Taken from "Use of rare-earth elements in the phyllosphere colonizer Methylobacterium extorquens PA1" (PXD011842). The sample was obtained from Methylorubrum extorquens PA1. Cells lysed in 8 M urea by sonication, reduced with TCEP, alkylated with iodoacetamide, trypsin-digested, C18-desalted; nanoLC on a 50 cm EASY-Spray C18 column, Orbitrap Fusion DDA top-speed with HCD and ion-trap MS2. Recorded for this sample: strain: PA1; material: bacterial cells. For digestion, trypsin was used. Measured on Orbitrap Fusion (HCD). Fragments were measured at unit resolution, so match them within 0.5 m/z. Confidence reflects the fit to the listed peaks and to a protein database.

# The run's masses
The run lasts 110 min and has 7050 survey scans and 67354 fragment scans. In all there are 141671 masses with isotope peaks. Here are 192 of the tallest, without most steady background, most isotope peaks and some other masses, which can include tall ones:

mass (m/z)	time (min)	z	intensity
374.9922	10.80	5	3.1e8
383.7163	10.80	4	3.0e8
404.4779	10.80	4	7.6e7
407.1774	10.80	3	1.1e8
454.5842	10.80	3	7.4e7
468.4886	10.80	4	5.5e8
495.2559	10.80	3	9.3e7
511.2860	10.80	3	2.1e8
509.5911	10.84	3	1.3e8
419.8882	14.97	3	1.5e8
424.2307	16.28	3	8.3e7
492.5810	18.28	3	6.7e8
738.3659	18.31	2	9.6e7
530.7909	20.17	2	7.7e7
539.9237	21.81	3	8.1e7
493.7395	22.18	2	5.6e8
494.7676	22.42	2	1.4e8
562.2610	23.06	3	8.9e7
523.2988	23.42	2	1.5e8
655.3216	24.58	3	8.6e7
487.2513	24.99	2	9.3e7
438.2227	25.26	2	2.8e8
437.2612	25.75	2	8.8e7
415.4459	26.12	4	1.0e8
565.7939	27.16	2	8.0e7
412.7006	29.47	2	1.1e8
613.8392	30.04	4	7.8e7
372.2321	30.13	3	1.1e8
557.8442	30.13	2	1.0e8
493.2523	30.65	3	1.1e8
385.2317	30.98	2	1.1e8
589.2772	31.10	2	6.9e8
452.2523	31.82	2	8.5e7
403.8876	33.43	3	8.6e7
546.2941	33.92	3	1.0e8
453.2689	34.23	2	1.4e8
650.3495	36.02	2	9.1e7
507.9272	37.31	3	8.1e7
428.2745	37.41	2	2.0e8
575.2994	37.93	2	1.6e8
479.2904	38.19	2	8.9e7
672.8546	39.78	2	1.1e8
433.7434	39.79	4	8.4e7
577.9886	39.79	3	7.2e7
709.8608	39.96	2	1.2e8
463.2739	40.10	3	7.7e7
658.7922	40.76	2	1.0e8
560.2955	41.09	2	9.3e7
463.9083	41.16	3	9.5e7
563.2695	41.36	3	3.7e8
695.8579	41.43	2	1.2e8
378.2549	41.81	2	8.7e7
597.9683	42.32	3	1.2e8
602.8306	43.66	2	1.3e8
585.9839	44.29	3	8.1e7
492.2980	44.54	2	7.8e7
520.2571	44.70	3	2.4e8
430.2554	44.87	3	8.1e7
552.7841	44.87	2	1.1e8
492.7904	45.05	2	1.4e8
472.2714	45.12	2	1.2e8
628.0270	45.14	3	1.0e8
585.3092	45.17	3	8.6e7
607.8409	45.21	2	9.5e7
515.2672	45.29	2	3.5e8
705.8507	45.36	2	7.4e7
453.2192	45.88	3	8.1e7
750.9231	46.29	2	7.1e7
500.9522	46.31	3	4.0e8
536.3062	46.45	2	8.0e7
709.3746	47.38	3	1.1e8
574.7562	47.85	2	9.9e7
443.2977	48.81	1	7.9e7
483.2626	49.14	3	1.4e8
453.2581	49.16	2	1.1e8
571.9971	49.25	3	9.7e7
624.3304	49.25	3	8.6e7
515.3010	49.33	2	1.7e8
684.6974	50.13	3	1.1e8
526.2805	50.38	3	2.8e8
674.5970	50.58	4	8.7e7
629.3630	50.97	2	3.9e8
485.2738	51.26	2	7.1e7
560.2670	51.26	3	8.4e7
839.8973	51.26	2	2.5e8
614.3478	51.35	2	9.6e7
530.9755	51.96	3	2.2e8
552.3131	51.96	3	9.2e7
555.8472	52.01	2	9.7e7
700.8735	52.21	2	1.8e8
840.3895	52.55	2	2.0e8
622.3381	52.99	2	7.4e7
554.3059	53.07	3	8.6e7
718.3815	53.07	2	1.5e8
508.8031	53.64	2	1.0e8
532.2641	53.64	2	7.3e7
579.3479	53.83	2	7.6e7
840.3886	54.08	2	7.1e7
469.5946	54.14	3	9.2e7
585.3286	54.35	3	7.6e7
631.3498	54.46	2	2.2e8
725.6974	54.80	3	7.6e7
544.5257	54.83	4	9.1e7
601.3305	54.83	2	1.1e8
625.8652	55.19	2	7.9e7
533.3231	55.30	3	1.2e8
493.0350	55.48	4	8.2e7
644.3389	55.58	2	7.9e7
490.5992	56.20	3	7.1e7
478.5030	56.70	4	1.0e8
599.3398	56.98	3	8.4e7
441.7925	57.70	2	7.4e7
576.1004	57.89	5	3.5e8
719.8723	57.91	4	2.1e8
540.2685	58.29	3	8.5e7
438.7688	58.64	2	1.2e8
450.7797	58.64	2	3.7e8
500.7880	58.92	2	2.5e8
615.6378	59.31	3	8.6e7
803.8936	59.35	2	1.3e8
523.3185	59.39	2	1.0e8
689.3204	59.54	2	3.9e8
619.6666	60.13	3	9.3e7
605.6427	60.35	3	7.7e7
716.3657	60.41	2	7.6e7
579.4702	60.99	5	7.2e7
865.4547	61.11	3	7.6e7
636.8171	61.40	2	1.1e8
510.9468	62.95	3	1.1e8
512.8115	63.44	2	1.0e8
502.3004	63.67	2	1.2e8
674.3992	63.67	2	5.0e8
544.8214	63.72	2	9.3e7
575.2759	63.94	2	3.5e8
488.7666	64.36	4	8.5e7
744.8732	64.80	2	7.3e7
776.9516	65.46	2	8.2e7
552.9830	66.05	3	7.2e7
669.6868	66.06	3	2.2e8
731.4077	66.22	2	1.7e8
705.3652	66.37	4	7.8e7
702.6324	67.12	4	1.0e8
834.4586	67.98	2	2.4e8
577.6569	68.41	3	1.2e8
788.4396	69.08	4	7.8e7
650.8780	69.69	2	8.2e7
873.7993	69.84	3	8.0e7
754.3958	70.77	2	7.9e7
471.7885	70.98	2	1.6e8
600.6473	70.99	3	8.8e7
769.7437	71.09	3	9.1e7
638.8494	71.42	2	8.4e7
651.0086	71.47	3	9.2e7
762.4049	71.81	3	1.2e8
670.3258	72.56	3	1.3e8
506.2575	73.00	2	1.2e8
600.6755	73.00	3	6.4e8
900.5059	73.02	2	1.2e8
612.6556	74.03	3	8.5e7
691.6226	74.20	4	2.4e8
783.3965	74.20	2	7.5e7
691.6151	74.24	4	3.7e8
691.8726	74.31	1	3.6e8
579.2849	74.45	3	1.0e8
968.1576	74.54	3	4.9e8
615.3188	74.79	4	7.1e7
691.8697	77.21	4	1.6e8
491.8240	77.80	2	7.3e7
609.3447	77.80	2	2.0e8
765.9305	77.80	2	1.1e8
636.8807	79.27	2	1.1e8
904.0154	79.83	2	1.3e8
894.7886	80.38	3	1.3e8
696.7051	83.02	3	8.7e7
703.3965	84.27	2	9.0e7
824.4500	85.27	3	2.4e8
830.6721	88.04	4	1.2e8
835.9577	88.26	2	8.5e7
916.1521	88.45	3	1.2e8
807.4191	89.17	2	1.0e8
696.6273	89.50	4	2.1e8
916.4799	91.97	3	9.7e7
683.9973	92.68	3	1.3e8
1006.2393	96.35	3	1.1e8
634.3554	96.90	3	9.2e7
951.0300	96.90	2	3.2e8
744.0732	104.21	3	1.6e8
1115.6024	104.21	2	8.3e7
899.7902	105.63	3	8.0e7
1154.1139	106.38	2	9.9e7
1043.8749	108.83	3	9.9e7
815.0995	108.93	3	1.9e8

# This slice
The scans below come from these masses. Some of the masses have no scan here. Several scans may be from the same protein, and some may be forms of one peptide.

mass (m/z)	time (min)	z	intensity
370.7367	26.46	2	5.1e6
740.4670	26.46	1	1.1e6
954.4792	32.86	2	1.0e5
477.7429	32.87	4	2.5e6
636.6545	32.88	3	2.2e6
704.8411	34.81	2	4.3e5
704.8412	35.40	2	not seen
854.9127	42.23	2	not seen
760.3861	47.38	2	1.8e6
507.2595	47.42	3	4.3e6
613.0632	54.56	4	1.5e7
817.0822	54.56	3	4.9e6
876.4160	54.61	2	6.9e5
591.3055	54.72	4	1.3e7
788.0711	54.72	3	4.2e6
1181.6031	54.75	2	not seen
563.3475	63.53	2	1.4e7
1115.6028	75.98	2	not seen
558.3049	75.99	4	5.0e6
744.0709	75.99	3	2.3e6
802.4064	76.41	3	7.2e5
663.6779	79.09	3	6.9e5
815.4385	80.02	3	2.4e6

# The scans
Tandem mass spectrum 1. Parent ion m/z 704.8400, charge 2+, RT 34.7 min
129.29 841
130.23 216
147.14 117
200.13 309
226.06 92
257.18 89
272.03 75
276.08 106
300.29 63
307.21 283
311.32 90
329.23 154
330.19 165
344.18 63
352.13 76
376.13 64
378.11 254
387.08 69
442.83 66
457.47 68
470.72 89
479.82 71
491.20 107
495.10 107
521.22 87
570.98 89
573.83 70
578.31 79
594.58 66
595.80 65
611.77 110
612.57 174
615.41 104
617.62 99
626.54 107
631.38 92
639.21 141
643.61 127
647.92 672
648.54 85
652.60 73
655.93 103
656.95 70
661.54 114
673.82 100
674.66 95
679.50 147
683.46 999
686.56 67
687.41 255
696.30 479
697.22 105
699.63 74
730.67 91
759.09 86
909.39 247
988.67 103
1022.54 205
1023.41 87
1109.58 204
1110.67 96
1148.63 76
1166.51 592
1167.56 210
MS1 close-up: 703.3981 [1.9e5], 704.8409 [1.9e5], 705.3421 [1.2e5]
Annotation: 147.14 = y1; 226.06 = b2-NH3; 300.29 = b3; 307.21 = y2; 378.11 = y3; 387.08 = b4; 491.20 = y4; 578.31 = y5; 615.41 = b6; 647.92 = y12++; 679.50 = y6; 696.30 = prec-H2O++; 909.39 = y8; 1022.54 = y9; 1023.41 = y9 isotope; 1109.58 = y10; 1110.67 = y10 isotope; 1148.63 = y11-H2O; 1166.51 = y11; 1167.56 = y11 isotope
Call: [Carbamyl]-AKGSLDDTSIAC[Carbamidomethyl]K (confidence 0.85)
From: OsmC family protein (BK022_15310, A0A1S1NZ19, Methylorubrum extorquens)

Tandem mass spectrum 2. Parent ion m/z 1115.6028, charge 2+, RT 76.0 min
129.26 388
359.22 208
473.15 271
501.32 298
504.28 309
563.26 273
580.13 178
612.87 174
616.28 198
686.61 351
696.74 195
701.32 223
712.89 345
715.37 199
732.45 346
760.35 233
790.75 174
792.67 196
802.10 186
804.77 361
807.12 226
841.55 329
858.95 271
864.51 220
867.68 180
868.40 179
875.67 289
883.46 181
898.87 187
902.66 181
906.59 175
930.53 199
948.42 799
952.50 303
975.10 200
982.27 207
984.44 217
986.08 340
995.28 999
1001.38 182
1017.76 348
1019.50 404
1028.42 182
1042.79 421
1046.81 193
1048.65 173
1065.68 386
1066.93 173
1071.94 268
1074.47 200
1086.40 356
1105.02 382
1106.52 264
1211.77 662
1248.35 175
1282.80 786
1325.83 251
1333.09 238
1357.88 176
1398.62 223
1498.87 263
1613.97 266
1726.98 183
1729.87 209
Annotation: 501.32 = y4; 504.28 = b4; 616.28 = y5; 715.37 = b6-NH3; 732.45 = b6; 930.53 = b8-H2O; 948.42 = b8; 986.08 = b17++ or y17-H2O++; 995.28 = y17++; 1019.50 = b9; 1042.79 = b18++; 1106.52 = prec-H2O++; 1211.77 = y10; 1282.80 = y11; 1498.87 = y13; 1613.97 = y14; 1726.98 = y15; 1729.87 = b15
Call: LKFDLDTDAPQEKLDQLLK (confidence 0.99)
From: OsmC family protein (BK022_15310, A0A1S1NZ19, Methylorubrum extorquens)

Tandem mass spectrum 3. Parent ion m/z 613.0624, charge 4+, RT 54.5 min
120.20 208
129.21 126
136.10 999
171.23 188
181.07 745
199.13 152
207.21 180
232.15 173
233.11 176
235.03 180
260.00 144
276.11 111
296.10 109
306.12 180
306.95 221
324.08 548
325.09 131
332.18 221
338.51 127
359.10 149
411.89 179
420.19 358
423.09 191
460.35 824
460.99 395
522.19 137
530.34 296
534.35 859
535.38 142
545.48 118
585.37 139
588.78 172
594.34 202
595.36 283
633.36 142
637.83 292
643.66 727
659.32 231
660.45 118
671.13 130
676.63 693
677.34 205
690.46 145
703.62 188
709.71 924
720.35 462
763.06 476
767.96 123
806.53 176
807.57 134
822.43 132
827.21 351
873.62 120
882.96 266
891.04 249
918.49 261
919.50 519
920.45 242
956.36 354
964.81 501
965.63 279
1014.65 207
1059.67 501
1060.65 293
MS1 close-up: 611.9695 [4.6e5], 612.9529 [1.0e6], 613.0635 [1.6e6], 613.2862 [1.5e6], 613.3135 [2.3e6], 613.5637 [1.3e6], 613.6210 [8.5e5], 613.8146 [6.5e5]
Annotation: 120.20 = imm. F; 136.10 = imm. Y; 296.10 = a2; 306.12 = b2-H2O; 324.08 = b2; 332.18 = y3-NH3; 420.19 = y4; 423.09 = b3; 522.19 = b4; 530.34 = y10++; 534.35 = y5; 535.38 = y5 isotope; 594.34 = y11++ or y16+++; 633.36 = y6; 643.66 = y17+++; 676.63 = y18+++; 709.71 = y19+++; 720.35 = y7; 763.06 = y20+++; 827.21 = y15++; 891.04 = y16++; 964.81 = y17++; 1059.67 = y10; 1060.65 = y10 isotope
Call: YC[Carbamidomethyl]VVFQTLNHKPELSVNASRS (confidence 0.99)
From: OsmC family protein (BK022_15310, A0A1S1NZ19, Methylorubrum extorquens)

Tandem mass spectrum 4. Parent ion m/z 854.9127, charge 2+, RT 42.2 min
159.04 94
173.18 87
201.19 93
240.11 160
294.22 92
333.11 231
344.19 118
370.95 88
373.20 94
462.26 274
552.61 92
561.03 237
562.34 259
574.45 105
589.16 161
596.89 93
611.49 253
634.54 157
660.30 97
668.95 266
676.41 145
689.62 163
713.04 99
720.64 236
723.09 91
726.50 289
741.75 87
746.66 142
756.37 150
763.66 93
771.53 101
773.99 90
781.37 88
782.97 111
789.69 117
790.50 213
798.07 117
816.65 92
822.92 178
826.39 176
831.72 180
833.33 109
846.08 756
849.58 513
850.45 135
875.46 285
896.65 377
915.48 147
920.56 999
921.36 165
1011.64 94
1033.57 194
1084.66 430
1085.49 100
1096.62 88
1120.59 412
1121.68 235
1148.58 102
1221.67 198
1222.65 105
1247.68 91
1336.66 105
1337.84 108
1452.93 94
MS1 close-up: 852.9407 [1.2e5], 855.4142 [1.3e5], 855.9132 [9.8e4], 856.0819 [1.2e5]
Annotation: 240.11 = b3-H2O; 333.11 = y3; 373.20 = b4; 462.26 = y4; 589.16 = b6; 611.49 = y11++; 668.95 = y12++; 676.41 = b7; 689.62 = y6; 726.50 = y13++; 771.53 = b8-H2O; 782.97 = y14++; 826.39 = y15++; 846.08 = prec-H2O++; 849.58 = y7; 850.45 = y7 isotope; 920.56 = y8; 921.36 = y8 isotope; 1033.57 = y9; 1120.59 = y10; 1121.68 = y10 isotope; 1148.58 = b11; 1221.67 = y11; 1222.65 = y11 isotope; 1247.68 = b12; 1336.66 = y12; 1337.84 = y12 isotope
Call: GSLDDTSIAC[Carbamidomethyl]KVETGR (confidence 0.99)
From: OsmC family protein (BK022_15310, A0A1S1NZ19, Methylorubrum extorquens)

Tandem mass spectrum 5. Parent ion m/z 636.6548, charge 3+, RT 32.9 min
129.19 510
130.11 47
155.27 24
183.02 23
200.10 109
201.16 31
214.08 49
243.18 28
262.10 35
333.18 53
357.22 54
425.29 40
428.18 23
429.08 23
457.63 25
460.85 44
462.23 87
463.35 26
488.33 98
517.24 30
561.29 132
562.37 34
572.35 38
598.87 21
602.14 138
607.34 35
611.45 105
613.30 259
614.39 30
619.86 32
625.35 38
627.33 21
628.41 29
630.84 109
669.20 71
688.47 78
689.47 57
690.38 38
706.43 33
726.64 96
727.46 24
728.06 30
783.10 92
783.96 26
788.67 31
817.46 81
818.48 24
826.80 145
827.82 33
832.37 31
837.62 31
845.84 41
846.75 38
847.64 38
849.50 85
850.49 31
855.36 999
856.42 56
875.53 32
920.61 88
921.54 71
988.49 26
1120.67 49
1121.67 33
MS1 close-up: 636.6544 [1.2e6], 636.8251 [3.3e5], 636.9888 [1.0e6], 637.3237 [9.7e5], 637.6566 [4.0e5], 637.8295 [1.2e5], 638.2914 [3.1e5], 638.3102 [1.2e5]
Against scan 4, this peptide measures about 199.13 Da heavier. Shared peaks include scan 4's y4, y7, y8, y10, y11++, y13++, y14++ and y15++. Shifted by that mass: scan 4's b4 to 572.35 (b6 here), b7 to 875.53 (b9 here).
Annotation: 129.19 = b3++; 200.10 = b2; 333.18 = y3; 425.29 = y7++; 462.23 = y4; 463.35 = y4 isotope; 561.29 = y5; 562.37 = y5 isotope; 572.35 = b6; 611.45 = y11++; 613.30 = y17+++; 630.84 = prec-H2O+++; 726.64 = y13++; 783.10 = y14++; 817.46 = y15-H2O++; 826.80 = y15++; 849.50 = y7; 850.49 = y7 isotope; 855.36 = y16++; 875.53 = b9; 920.61 = y8; 988.49 = b10; 1120.67 = y10; 1121.67 = y10 isotope
Call: AKGSLDDTSIAC[Carbamidomethyl]KVETGR (confidence 0.99)
From: OsmC family protein (BK022_15310, A0A1S1NZ19, Methylorubrum extorquens)

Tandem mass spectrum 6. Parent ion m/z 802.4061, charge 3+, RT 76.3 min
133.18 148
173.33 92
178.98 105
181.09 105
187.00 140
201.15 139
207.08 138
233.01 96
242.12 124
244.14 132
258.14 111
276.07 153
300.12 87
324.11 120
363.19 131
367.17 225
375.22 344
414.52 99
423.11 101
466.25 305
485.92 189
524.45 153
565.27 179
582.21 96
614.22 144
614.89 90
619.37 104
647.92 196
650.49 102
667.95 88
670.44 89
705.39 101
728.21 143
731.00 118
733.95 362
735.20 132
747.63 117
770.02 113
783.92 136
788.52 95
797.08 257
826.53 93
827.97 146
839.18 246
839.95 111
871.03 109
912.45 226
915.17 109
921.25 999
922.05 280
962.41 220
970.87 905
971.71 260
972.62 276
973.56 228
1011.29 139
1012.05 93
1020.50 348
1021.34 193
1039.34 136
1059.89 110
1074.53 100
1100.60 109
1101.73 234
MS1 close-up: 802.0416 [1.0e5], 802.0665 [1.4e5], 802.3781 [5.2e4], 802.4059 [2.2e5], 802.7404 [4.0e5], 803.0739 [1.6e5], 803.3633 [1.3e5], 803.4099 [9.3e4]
Annotation: 207.08 = b1; 367.17 = b2; 466.25 = b3; 565.27 = b4; 619.37 = y11++; 733.95 = y19+++; 921.25 = y16++; 970.87 = y17++; 972.62 = y9; 1020.50 = y18++; 1100.60 = y10
Call: [Carbamyl]-YC[Carbamidomethyl]VVFQTLNHKPELSVNASR (confidence 0.40)
From: OsmC family protein (BK022_15310, A0A1S1NZ19, Methylorubrum extorquens), if the peptide is right

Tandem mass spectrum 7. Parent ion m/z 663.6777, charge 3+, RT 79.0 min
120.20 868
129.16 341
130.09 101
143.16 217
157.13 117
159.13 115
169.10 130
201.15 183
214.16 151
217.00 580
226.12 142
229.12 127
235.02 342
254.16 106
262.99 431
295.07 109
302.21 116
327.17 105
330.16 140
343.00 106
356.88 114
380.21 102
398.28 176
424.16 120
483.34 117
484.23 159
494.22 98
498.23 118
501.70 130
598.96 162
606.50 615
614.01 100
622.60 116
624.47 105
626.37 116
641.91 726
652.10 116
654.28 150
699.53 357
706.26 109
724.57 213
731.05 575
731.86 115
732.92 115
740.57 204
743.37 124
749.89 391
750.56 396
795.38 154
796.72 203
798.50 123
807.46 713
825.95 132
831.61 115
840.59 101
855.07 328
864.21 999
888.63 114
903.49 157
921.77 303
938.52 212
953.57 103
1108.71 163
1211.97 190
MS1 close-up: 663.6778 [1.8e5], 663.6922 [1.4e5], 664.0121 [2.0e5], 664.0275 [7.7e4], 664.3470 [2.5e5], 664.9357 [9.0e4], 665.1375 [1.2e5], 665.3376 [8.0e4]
Annotation: 120.20 = imm. F; 129.16 = y1-H2O; 235.02 = a2; 262.99 = b2; 483.34 = y4-H2O; 484.23 = y4-NH3; 606.50 = y10++; 641.91 = y11++; 699.53 = y12++; 749.89 = y13++; 807.46 = y14++; 840.59 = y7-NH3; 864.21 = y15++; 921.77 = y16++ or b16++
Call: FDLDTDAPQEKLDQLLK (confidence 0.99)
From: OsmC family protein (BK022_15310, A0A1S1NZ19, Methylorubrum extorquens)

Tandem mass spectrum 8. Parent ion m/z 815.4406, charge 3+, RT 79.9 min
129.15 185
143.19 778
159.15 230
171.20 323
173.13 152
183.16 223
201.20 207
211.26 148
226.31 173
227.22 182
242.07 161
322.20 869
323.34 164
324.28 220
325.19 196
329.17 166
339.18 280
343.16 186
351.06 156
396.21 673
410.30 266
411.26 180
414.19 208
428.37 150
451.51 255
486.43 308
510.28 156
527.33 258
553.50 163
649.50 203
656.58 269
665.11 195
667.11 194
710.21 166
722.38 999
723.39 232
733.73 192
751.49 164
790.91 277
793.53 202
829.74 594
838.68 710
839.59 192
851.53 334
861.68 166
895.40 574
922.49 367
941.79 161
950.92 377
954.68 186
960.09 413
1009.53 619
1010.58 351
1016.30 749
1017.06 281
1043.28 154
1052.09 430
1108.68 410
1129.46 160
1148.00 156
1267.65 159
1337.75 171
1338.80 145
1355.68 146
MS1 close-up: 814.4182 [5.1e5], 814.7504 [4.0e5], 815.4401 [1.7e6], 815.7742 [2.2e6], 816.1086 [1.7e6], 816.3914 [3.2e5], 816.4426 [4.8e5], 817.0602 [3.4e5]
Annotation: 143.19 = a2; 171.20 = b2; 242.07 = b3; 322.20 = y2; 343.16 = b4; 396.21 = b5-H2O; 414.19 = b5; 527.33 = b6; 656.58 = b7; 722.38 = y6; 723.39 = y6 isotope; 733.73 = y14++; 751.49 = b8-H2O; 838.68 = y16++; 851.53 = y7; 895.40 = y17++; 922.49 = y8; 1009.53 = y9; 1010.58 = y9 isotope; 1016.30 = y19++; 1108.68 = y10; 1337.75 = y13; 1338.80 = y13 isotope
Call: AVATALEIPLKAGTVSAEGDLDFR (confidence 0.99)
From: OsmC family protein (BK022_15310, A0A1S1NZ19, Methylorubrum extorquens)

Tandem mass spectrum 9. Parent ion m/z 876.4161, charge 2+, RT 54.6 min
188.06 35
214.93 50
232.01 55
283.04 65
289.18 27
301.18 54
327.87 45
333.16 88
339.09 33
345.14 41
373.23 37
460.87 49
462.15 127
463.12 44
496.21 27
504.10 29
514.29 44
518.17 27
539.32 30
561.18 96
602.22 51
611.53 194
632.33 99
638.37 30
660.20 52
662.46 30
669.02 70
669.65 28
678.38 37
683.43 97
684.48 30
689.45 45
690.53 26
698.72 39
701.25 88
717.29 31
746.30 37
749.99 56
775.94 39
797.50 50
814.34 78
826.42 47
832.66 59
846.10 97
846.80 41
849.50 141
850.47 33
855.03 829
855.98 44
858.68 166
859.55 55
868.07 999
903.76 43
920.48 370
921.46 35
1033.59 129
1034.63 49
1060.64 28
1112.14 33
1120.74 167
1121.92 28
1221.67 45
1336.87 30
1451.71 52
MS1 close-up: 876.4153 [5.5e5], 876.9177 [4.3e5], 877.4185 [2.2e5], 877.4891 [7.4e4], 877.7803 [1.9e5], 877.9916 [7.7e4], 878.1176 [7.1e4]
Against scan 4, the neutral mass is about 43.01 Da heavier. Shared peaks include that scan's y8, y9, y10, y11, y11++, y12, y12++ and y15++. Moved by the same mass: scan 4's b6 to 632.33.
Annotation: 188.06 = b2; 232.01 = y2; 283.04 = b3-H2O; 301.18 = b3; 333.16 = y3; 460.87 = y8++; 462.15 = y4; 463.12 = y4 isotope; 561.18 = y5; 611.53 = y11++; 632.33 = b6; 669.02 = y12++; 689.45 = y6; 690.53 = y6 isotope; 701.25 = b7-H2O; 814.34 = b8-H2O; 826.42 = y15++; 849.50 = y7; 850.47 = y7 isotope; 920.48 = y8; 921.46 = y8 isotope; 1033.59 = y9; 1034.63 = y9 isotope; 1120.74 = y10; 1121.92 = y10 isotope; 1221.67 = y11; 1336.87 = y12; 1451.71 = y13
Call: [Carbamyl]-GSLDDTSIAC[Carbamidomethyl]KVETGR (confidence 0.80)
From: OsmC family protein (BK022_15310, A0A1S1NZ19, Methylorubrum extorquens), if the peptide is right

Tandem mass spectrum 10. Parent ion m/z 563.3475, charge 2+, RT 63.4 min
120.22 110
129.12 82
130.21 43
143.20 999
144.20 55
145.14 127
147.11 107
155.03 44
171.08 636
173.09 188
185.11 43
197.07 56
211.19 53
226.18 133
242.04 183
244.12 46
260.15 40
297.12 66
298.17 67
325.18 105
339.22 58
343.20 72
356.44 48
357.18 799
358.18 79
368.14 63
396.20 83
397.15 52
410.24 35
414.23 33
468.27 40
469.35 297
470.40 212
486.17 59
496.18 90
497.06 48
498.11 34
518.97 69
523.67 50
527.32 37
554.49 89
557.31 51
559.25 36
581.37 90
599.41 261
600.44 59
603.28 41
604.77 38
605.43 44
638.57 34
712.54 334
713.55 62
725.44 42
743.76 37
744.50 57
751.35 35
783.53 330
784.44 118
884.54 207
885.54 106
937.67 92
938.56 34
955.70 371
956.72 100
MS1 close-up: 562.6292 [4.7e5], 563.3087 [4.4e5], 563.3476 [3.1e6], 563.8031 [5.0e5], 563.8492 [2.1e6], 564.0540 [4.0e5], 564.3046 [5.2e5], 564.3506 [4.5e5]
Relative to scan 8, the neutral mass is about 1318.62 Da lighter. Recurring here: that scan's b2, b3, b4, b5 and b6.
Annotation: 129.12 = y1-H2O; 143.20 = a2; 147.11 = y1; 171.08 = b2; 242.04 = b3; 260.15 = y2; 325.18 = b4-H2O; 339.22 = y3-H2O; 343.20 = b4; 357.18 = y3; 358.18 = y3 isotope; 396.20 = b5-H2O; 414.23 = b5; 469.35 = y9-H2O++; 470.40 = y4; 527.32 = b6; 554.49 = prec-H2O++; 581.37 = y5-H2O; 599.41 = y5; 600.44 = y5 isotope; 712.54 = y6; 713.55 = y6 isotope; 751.35 = b8-H2O; 783.53 = y7; 784.44 = y7 isotope; 884.54 = y8; 885.54 = y8 isotope; 937.67 = y9-H2O; 955.70 = y9; 956.72 = y9 isotope
Call: AVATALEIPLK (confidence 0.99)
From: OsmC family protein (BK022_15310, A0A1S1NZ19, Methylorubrum extorquens)

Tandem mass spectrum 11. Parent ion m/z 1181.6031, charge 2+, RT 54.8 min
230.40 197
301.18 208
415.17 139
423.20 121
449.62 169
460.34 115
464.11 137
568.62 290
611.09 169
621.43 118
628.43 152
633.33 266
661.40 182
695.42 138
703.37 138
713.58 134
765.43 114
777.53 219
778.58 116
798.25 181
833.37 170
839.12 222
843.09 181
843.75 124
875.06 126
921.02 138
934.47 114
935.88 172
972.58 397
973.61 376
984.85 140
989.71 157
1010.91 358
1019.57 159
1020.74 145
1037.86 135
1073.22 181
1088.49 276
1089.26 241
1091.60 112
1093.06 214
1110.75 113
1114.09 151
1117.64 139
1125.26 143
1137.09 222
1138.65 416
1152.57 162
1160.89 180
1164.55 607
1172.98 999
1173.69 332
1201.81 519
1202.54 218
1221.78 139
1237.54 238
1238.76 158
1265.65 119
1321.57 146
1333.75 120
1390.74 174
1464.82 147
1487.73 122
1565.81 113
Against scan 3, the neutral mass is about 87.03 Da lighter. Recurring here: that scan's b3. Shifted by that mass, divided by the ion's charge: scan 3's y7 to 633.33 (y6 here), y10 to 972.58 (y9 here), y17++ to 921.02 (y16++ here).
Annotation: 423.20 = b3; 633.33 = y6; 921.02 = y16++; 972.58 = y9; 1172.98 = prec-H2O++; 1237.54 = y11; 1333.75 = y12-H2O; 1390.74 = b11; 1464.82 = y13; 1487.73 = b12; 1565.81 = y14
Call: YC[Carbamidomethyl]VVFQTLNHKPELSVNASR (confidence 0.90)
From: OsmC family protein (BK022_15310, A0A1S1NZ19, Methylorubrum extorquens)

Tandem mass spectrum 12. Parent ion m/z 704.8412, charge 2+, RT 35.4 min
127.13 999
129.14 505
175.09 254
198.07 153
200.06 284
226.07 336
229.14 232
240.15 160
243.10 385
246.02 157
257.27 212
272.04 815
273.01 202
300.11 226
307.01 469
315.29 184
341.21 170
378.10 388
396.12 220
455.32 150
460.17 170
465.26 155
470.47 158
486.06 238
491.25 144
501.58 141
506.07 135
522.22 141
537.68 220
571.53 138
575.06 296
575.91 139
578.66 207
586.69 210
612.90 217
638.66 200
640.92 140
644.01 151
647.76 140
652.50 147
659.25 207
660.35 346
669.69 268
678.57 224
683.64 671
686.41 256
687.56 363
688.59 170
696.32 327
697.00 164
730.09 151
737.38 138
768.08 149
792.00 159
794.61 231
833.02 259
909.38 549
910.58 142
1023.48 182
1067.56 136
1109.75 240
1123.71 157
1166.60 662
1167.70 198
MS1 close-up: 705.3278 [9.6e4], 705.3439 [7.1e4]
Same precursor as scan 1. The peaks in common include that scan's b3, y2, y3, y4, y8, y11 and y12++.
Annotation: 129.14 = y1-H2O; 226.07 = b2-NH3; 243.10 = b2; 272.04 = a3; 300.11 = b3; 307.01 = y2; 378.10 = y3; 455.32 = y8++; 491.25 = y4; 647.76 = y12++; 909.38 = y8; 1166.60 = y11; 1167.70 = y11 isotope
Call: [Carbamyl]-AKGSLDDTSIAC[Carbamidomethyl]K (confidence 0.55) or AK[Carbamyl]GSLDDTSIAC[Carbamidomethyl]K (confidence 0.20)
The doubt is over which residue is modified.
From: OsmC family protein (BK022_15310, A0A1S1NZ19, Methylorubrum extorquens), if the peptide is right

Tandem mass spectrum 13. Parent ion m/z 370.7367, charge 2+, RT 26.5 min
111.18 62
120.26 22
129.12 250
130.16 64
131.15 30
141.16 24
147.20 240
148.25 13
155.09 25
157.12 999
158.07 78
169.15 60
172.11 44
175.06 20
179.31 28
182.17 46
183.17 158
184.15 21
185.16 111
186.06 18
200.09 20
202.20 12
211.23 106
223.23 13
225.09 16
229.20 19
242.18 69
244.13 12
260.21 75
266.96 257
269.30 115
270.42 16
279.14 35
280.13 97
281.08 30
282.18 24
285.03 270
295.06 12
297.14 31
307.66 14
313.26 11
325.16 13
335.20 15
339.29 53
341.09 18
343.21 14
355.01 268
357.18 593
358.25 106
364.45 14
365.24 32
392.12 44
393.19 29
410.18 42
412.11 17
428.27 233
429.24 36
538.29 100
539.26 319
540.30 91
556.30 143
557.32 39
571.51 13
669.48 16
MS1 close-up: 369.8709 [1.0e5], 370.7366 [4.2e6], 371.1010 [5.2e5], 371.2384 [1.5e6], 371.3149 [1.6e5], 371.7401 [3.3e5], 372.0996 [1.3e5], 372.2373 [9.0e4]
Annotation: 129.12 = y1-H2O; 147.20 = y1; 157.12 = a2; 185.16 = b2; 242.18 = y2-H2O; 260.21 = y2; 339.29 = y3-H2O; 357.18 = y3; 358.25 = y3 isotope; 428.27 = y4; 429.24 = y4 isotope; 538.29 = y5-H2O; 556.30 = y5; 557.32 = y5 isotope
Call: ALQAPLK (confidence 0.95)
From: OsmC family protein (BK022_15310, A0A1S1NZ19, Methylorubrum extorquens)

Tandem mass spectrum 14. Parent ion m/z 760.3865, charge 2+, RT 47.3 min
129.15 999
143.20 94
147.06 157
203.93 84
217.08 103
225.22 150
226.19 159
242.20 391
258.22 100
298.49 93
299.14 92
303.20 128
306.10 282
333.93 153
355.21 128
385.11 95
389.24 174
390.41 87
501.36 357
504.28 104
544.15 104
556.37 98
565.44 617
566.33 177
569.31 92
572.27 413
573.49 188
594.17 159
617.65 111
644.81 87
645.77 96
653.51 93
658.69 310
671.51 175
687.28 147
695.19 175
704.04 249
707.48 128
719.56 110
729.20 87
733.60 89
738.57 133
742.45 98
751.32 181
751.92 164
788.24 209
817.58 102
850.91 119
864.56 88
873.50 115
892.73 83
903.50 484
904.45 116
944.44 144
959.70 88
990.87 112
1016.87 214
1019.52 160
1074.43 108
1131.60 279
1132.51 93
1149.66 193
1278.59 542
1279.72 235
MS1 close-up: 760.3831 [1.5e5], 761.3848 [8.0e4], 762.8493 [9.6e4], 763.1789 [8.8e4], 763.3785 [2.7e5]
Against scan 2, the neutral mass is about 710.43 Da lighter. The peaks in common include that scan's b4 and b9. Shifted by that mass: scan 2's y10 to 501.36 (y4 here), y11 to 572.27 (y5 here), y13 to 788.24 (y7 here), y14 to 903.50 (y8 here).
Annotation: 129.15 = y1-H2O; 147.06 = y1; 225.22 = b2-NH3; 242.20 = b2; 258.22 = y2-H2O; 389.24 = b3; 501.36 = y4; 504.28 = b4; 572.27 = y5; 687.28 = y6; 704.04 = y12++; 751.32 = prec-H2O++; 788.24 = y7; 903.50 = y8; 904.45 = y8 isotope; 1019.52 = b9; 1131.60 = y10; 1132.51 = y10 isotope; 1278.59 = y11; 1279.72 = y11 isotope
Call: LKFDLDTDAPQEK (confidence 0.99)
From: OsmC family protein (BK022_15310, A0A1S1NZ19, Methylorubrum extorquens)

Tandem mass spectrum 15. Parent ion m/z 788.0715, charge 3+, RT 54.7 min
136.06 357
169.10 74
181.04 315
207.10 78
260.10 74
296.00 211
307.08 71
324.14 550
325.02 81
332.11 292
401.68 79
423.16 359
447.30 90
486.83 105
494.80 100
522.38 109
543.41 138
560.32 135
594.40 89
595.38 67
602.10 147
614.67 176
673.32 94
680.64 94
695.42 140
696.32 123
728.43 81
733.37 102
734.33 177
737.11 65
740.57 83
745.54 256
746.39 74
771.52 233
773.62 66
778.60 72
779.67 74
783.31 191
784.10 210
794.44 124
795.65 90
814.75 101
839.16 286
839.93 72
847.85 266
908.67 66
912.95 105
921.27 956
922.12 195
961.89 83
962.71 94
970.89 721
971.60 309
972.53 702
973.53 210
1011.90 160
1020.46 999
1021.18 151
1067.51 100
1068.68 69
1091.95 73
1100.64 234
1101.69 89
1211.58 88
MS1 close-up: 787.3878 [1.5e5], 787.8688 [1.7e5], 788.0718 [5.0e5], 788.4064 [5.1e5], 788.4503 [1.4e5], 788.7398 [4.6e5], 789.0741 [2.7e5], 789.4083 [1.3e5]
Same neutral mass as scan 11, in a different charge state and at about the same time. Recurring here: scan 11's b3, y9 and y16++.
Annotation: 136.06 = imm. Y; 307.08 = b2-NH3; 324.14 = b2; 423.16 = b3; 447.30 = y4; 486.83 = y9++; 522.38 = b4; 614.67 = y16+++; 680.64 = y18+++; 728.43 = y7-H2O; 783.31 = y14++; 847.85 = y15++; 921.27 = y16++; 970.89 = y17++; 972.53 = y9; 973.53 = y9 isotope; 1020.46 = y18++; 1100.64 = y10; 1101.69 = y10 isotope
Call: YC[Carbamidomethyl]VVFQTLNHKPELSVNASR (confidence 0.99)
From: OsmC family protein (BK022_15310, A0A1S1NZ19, Methylorubrum extorquens)

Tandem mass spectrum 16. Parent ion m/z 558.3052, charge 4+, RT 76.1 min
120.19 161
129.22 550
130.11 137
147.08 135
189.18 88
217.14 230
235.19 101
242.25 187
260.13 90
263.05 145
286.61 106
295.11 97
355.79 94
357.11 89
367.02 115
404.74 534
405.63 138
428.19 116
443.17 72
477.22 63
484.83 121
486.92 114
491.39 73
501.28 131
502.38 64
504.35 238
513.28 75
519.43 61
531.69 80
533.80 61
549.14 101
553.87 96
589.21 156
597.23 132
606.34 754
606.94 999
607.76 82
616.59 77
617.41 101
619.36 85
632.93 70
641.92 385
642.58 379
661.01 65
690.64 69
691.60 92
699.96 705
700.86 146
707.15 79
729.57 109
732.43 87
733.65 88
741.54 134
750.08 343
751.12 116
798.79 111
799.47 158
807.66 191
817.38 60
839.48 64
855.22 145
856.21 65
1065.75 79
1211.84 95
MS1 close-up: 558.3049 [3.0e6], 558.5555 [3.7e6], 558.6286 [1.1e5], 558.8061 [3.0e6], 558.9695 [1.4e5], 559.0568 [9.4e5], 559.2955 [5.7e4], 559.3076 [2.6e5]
Same neutral mass as scan 2, at another charge and at about the same time. Shared peaks include that scan's b4, b6, y4, y5 and y10.
Annotation: 120.19 = imm. F; 129.22 = y1-H2O; 147.08 = y1; 242.25 = b2; 260.13 = y2; 367.02 = b6++; 404.74 = y10+++; 501.28 = y4; 504.35 = b4; 553.87 = prec-H2O++++; 606.34 = y10++; 616.59 = y5; 617.41 = b5; 632.93 = y11-H2O++; 641.92 = y11++; 690.64 = y12-H2O++; 729.57 = y6; 732.43 = b6; 750.08 = y13++; 807.66 = y14++; 839.48 = y7-H2O; 1211.84 = y10
Call: LKFDLDTDAPQEKLDQLLK (confidence 0.99)
From: OsmC family protein (BK022_15310, A0A1S1NZ19, Methylorubrum extorquens)

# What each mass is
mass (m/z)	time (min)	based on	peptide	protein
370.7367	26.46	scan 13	ALQAPLK	OsmC family protein (A0A1S1NZ19)
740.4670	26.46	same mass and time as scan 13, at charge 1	ALQAPLK	OsmC family protein (A0A1S1NZ19)
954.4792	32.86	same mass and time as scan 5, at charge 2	AKGSLDDTSIAC[Carbamidomethyl]KVETGR	OsmC family protein (A0A1S1NZ19)
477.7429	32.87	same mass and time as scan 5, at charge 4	AKGSLDDTSIAC[Carbamidomethyl]KVETGR	OsmC family protein (A0A1S1NZ19)
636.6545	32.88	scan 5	AKGSLDDTSIAC[Carbamidomethyl]KVETGR	OsmC family protein (A0A1S1NZ19)
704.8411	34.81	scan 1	[Carbamyl]-AKGSLDDTSIAC[Carbamidomethyl]K	OsmC family protein (A0A1S1NZ19)
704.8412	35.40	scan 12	[Carbamyl]-AKGSLDDTSIAC[Carbamidomethyl]K (uncertain)	OsmC family protein (A0A1S1NZ19), if the peptide is right
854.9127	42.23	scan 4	GSLDDTSIAC[Carbamidomethyl]KVETGR	OsmC family protein (A0A1S1NZ19)
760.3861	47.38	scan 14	LKFDLDTDAPQEK	OsmC family protein (A0A1S1NZ19)
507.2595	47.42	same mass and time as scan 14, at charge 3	LKFDLDTDAPQEK	OsmC family protein (A0A1S1NZ19)
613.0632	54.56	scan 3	YC[Carbamidomethyl]VVFQTLNHKPELSVNASRS	OsmC family protein (A0A1S1NZ19)
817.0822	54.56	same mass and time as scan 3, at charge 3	YC[Carbamidomethyl]VVFQTLNHKPELSVNASRS	OsmC family protein (A0A1S1NZ19)
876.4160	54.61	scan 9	[Carbamyl]-GSLDDTSIAC[Carbamidomethyl]KVETGR (uncertain)	OsmC family protein (A0A1S1NZ19), if the peptide is right
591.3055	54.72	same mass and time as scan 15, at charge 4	YC[Carbamidomethyl]VVFQTLNHKPELSVNASR	OsmC family protein (A0A1S1NZ19)
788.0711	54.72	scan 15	YC[Carbamidomethyl]VVFQTLNHKPELSVNASR	OsmC family protein (A0A1S1NZ19)
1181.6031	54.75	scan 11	YC[Carbamidomethyl]VVFQTLNHKPELSVNASR	OsmC family protein (A0A1S1NZ19)
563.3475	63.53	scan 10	AVATALEIPLK	OsmC family protein (A0A1S1NZ19)
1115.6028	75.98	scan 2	LKFDLDTDAPQEKLDQLLK	OsmC family protein (A0A1S1NZ19)
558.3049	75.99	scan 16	LKFDLDTDAPQEKLDQLLK	OsmC family protein (A0A1S1NZ19)
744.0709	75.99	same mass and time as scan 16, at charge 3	LKFDLDTDAPQEKLDQLLK	OsmC family protein (A0A1S1NZ19)
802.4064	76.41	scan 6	[Carbamyl]-YC[Carbamidomethyl]VVFQTLNHKPELSVNASR (only a guess)	OsmC family protein (A0A1S1NZ19), if the peptide is right
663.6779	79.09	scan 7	FDLDTDAPQEKLDQLLK	OsmC family protein (A0A1S1NZ19)
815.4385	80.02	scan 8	AVATALEIPLKAGTVSAEGDLDFR	OsmC family protein (A0A1S1NZ19)

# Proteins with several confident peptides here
- Scans 1, 2, 3, 4, 5, 7, 8, 10, 11, 13, 14, 15 and 16: 11 peptides of OsmC family protein (BK022_15310, A0A1S1NZ19, Methylorubrum extorquens). These scans cover residues 8-14, 30-47, 85-108, 126-144 and 149-169 of its 169 residues. Scans 6, 9 and 12 may belong here too.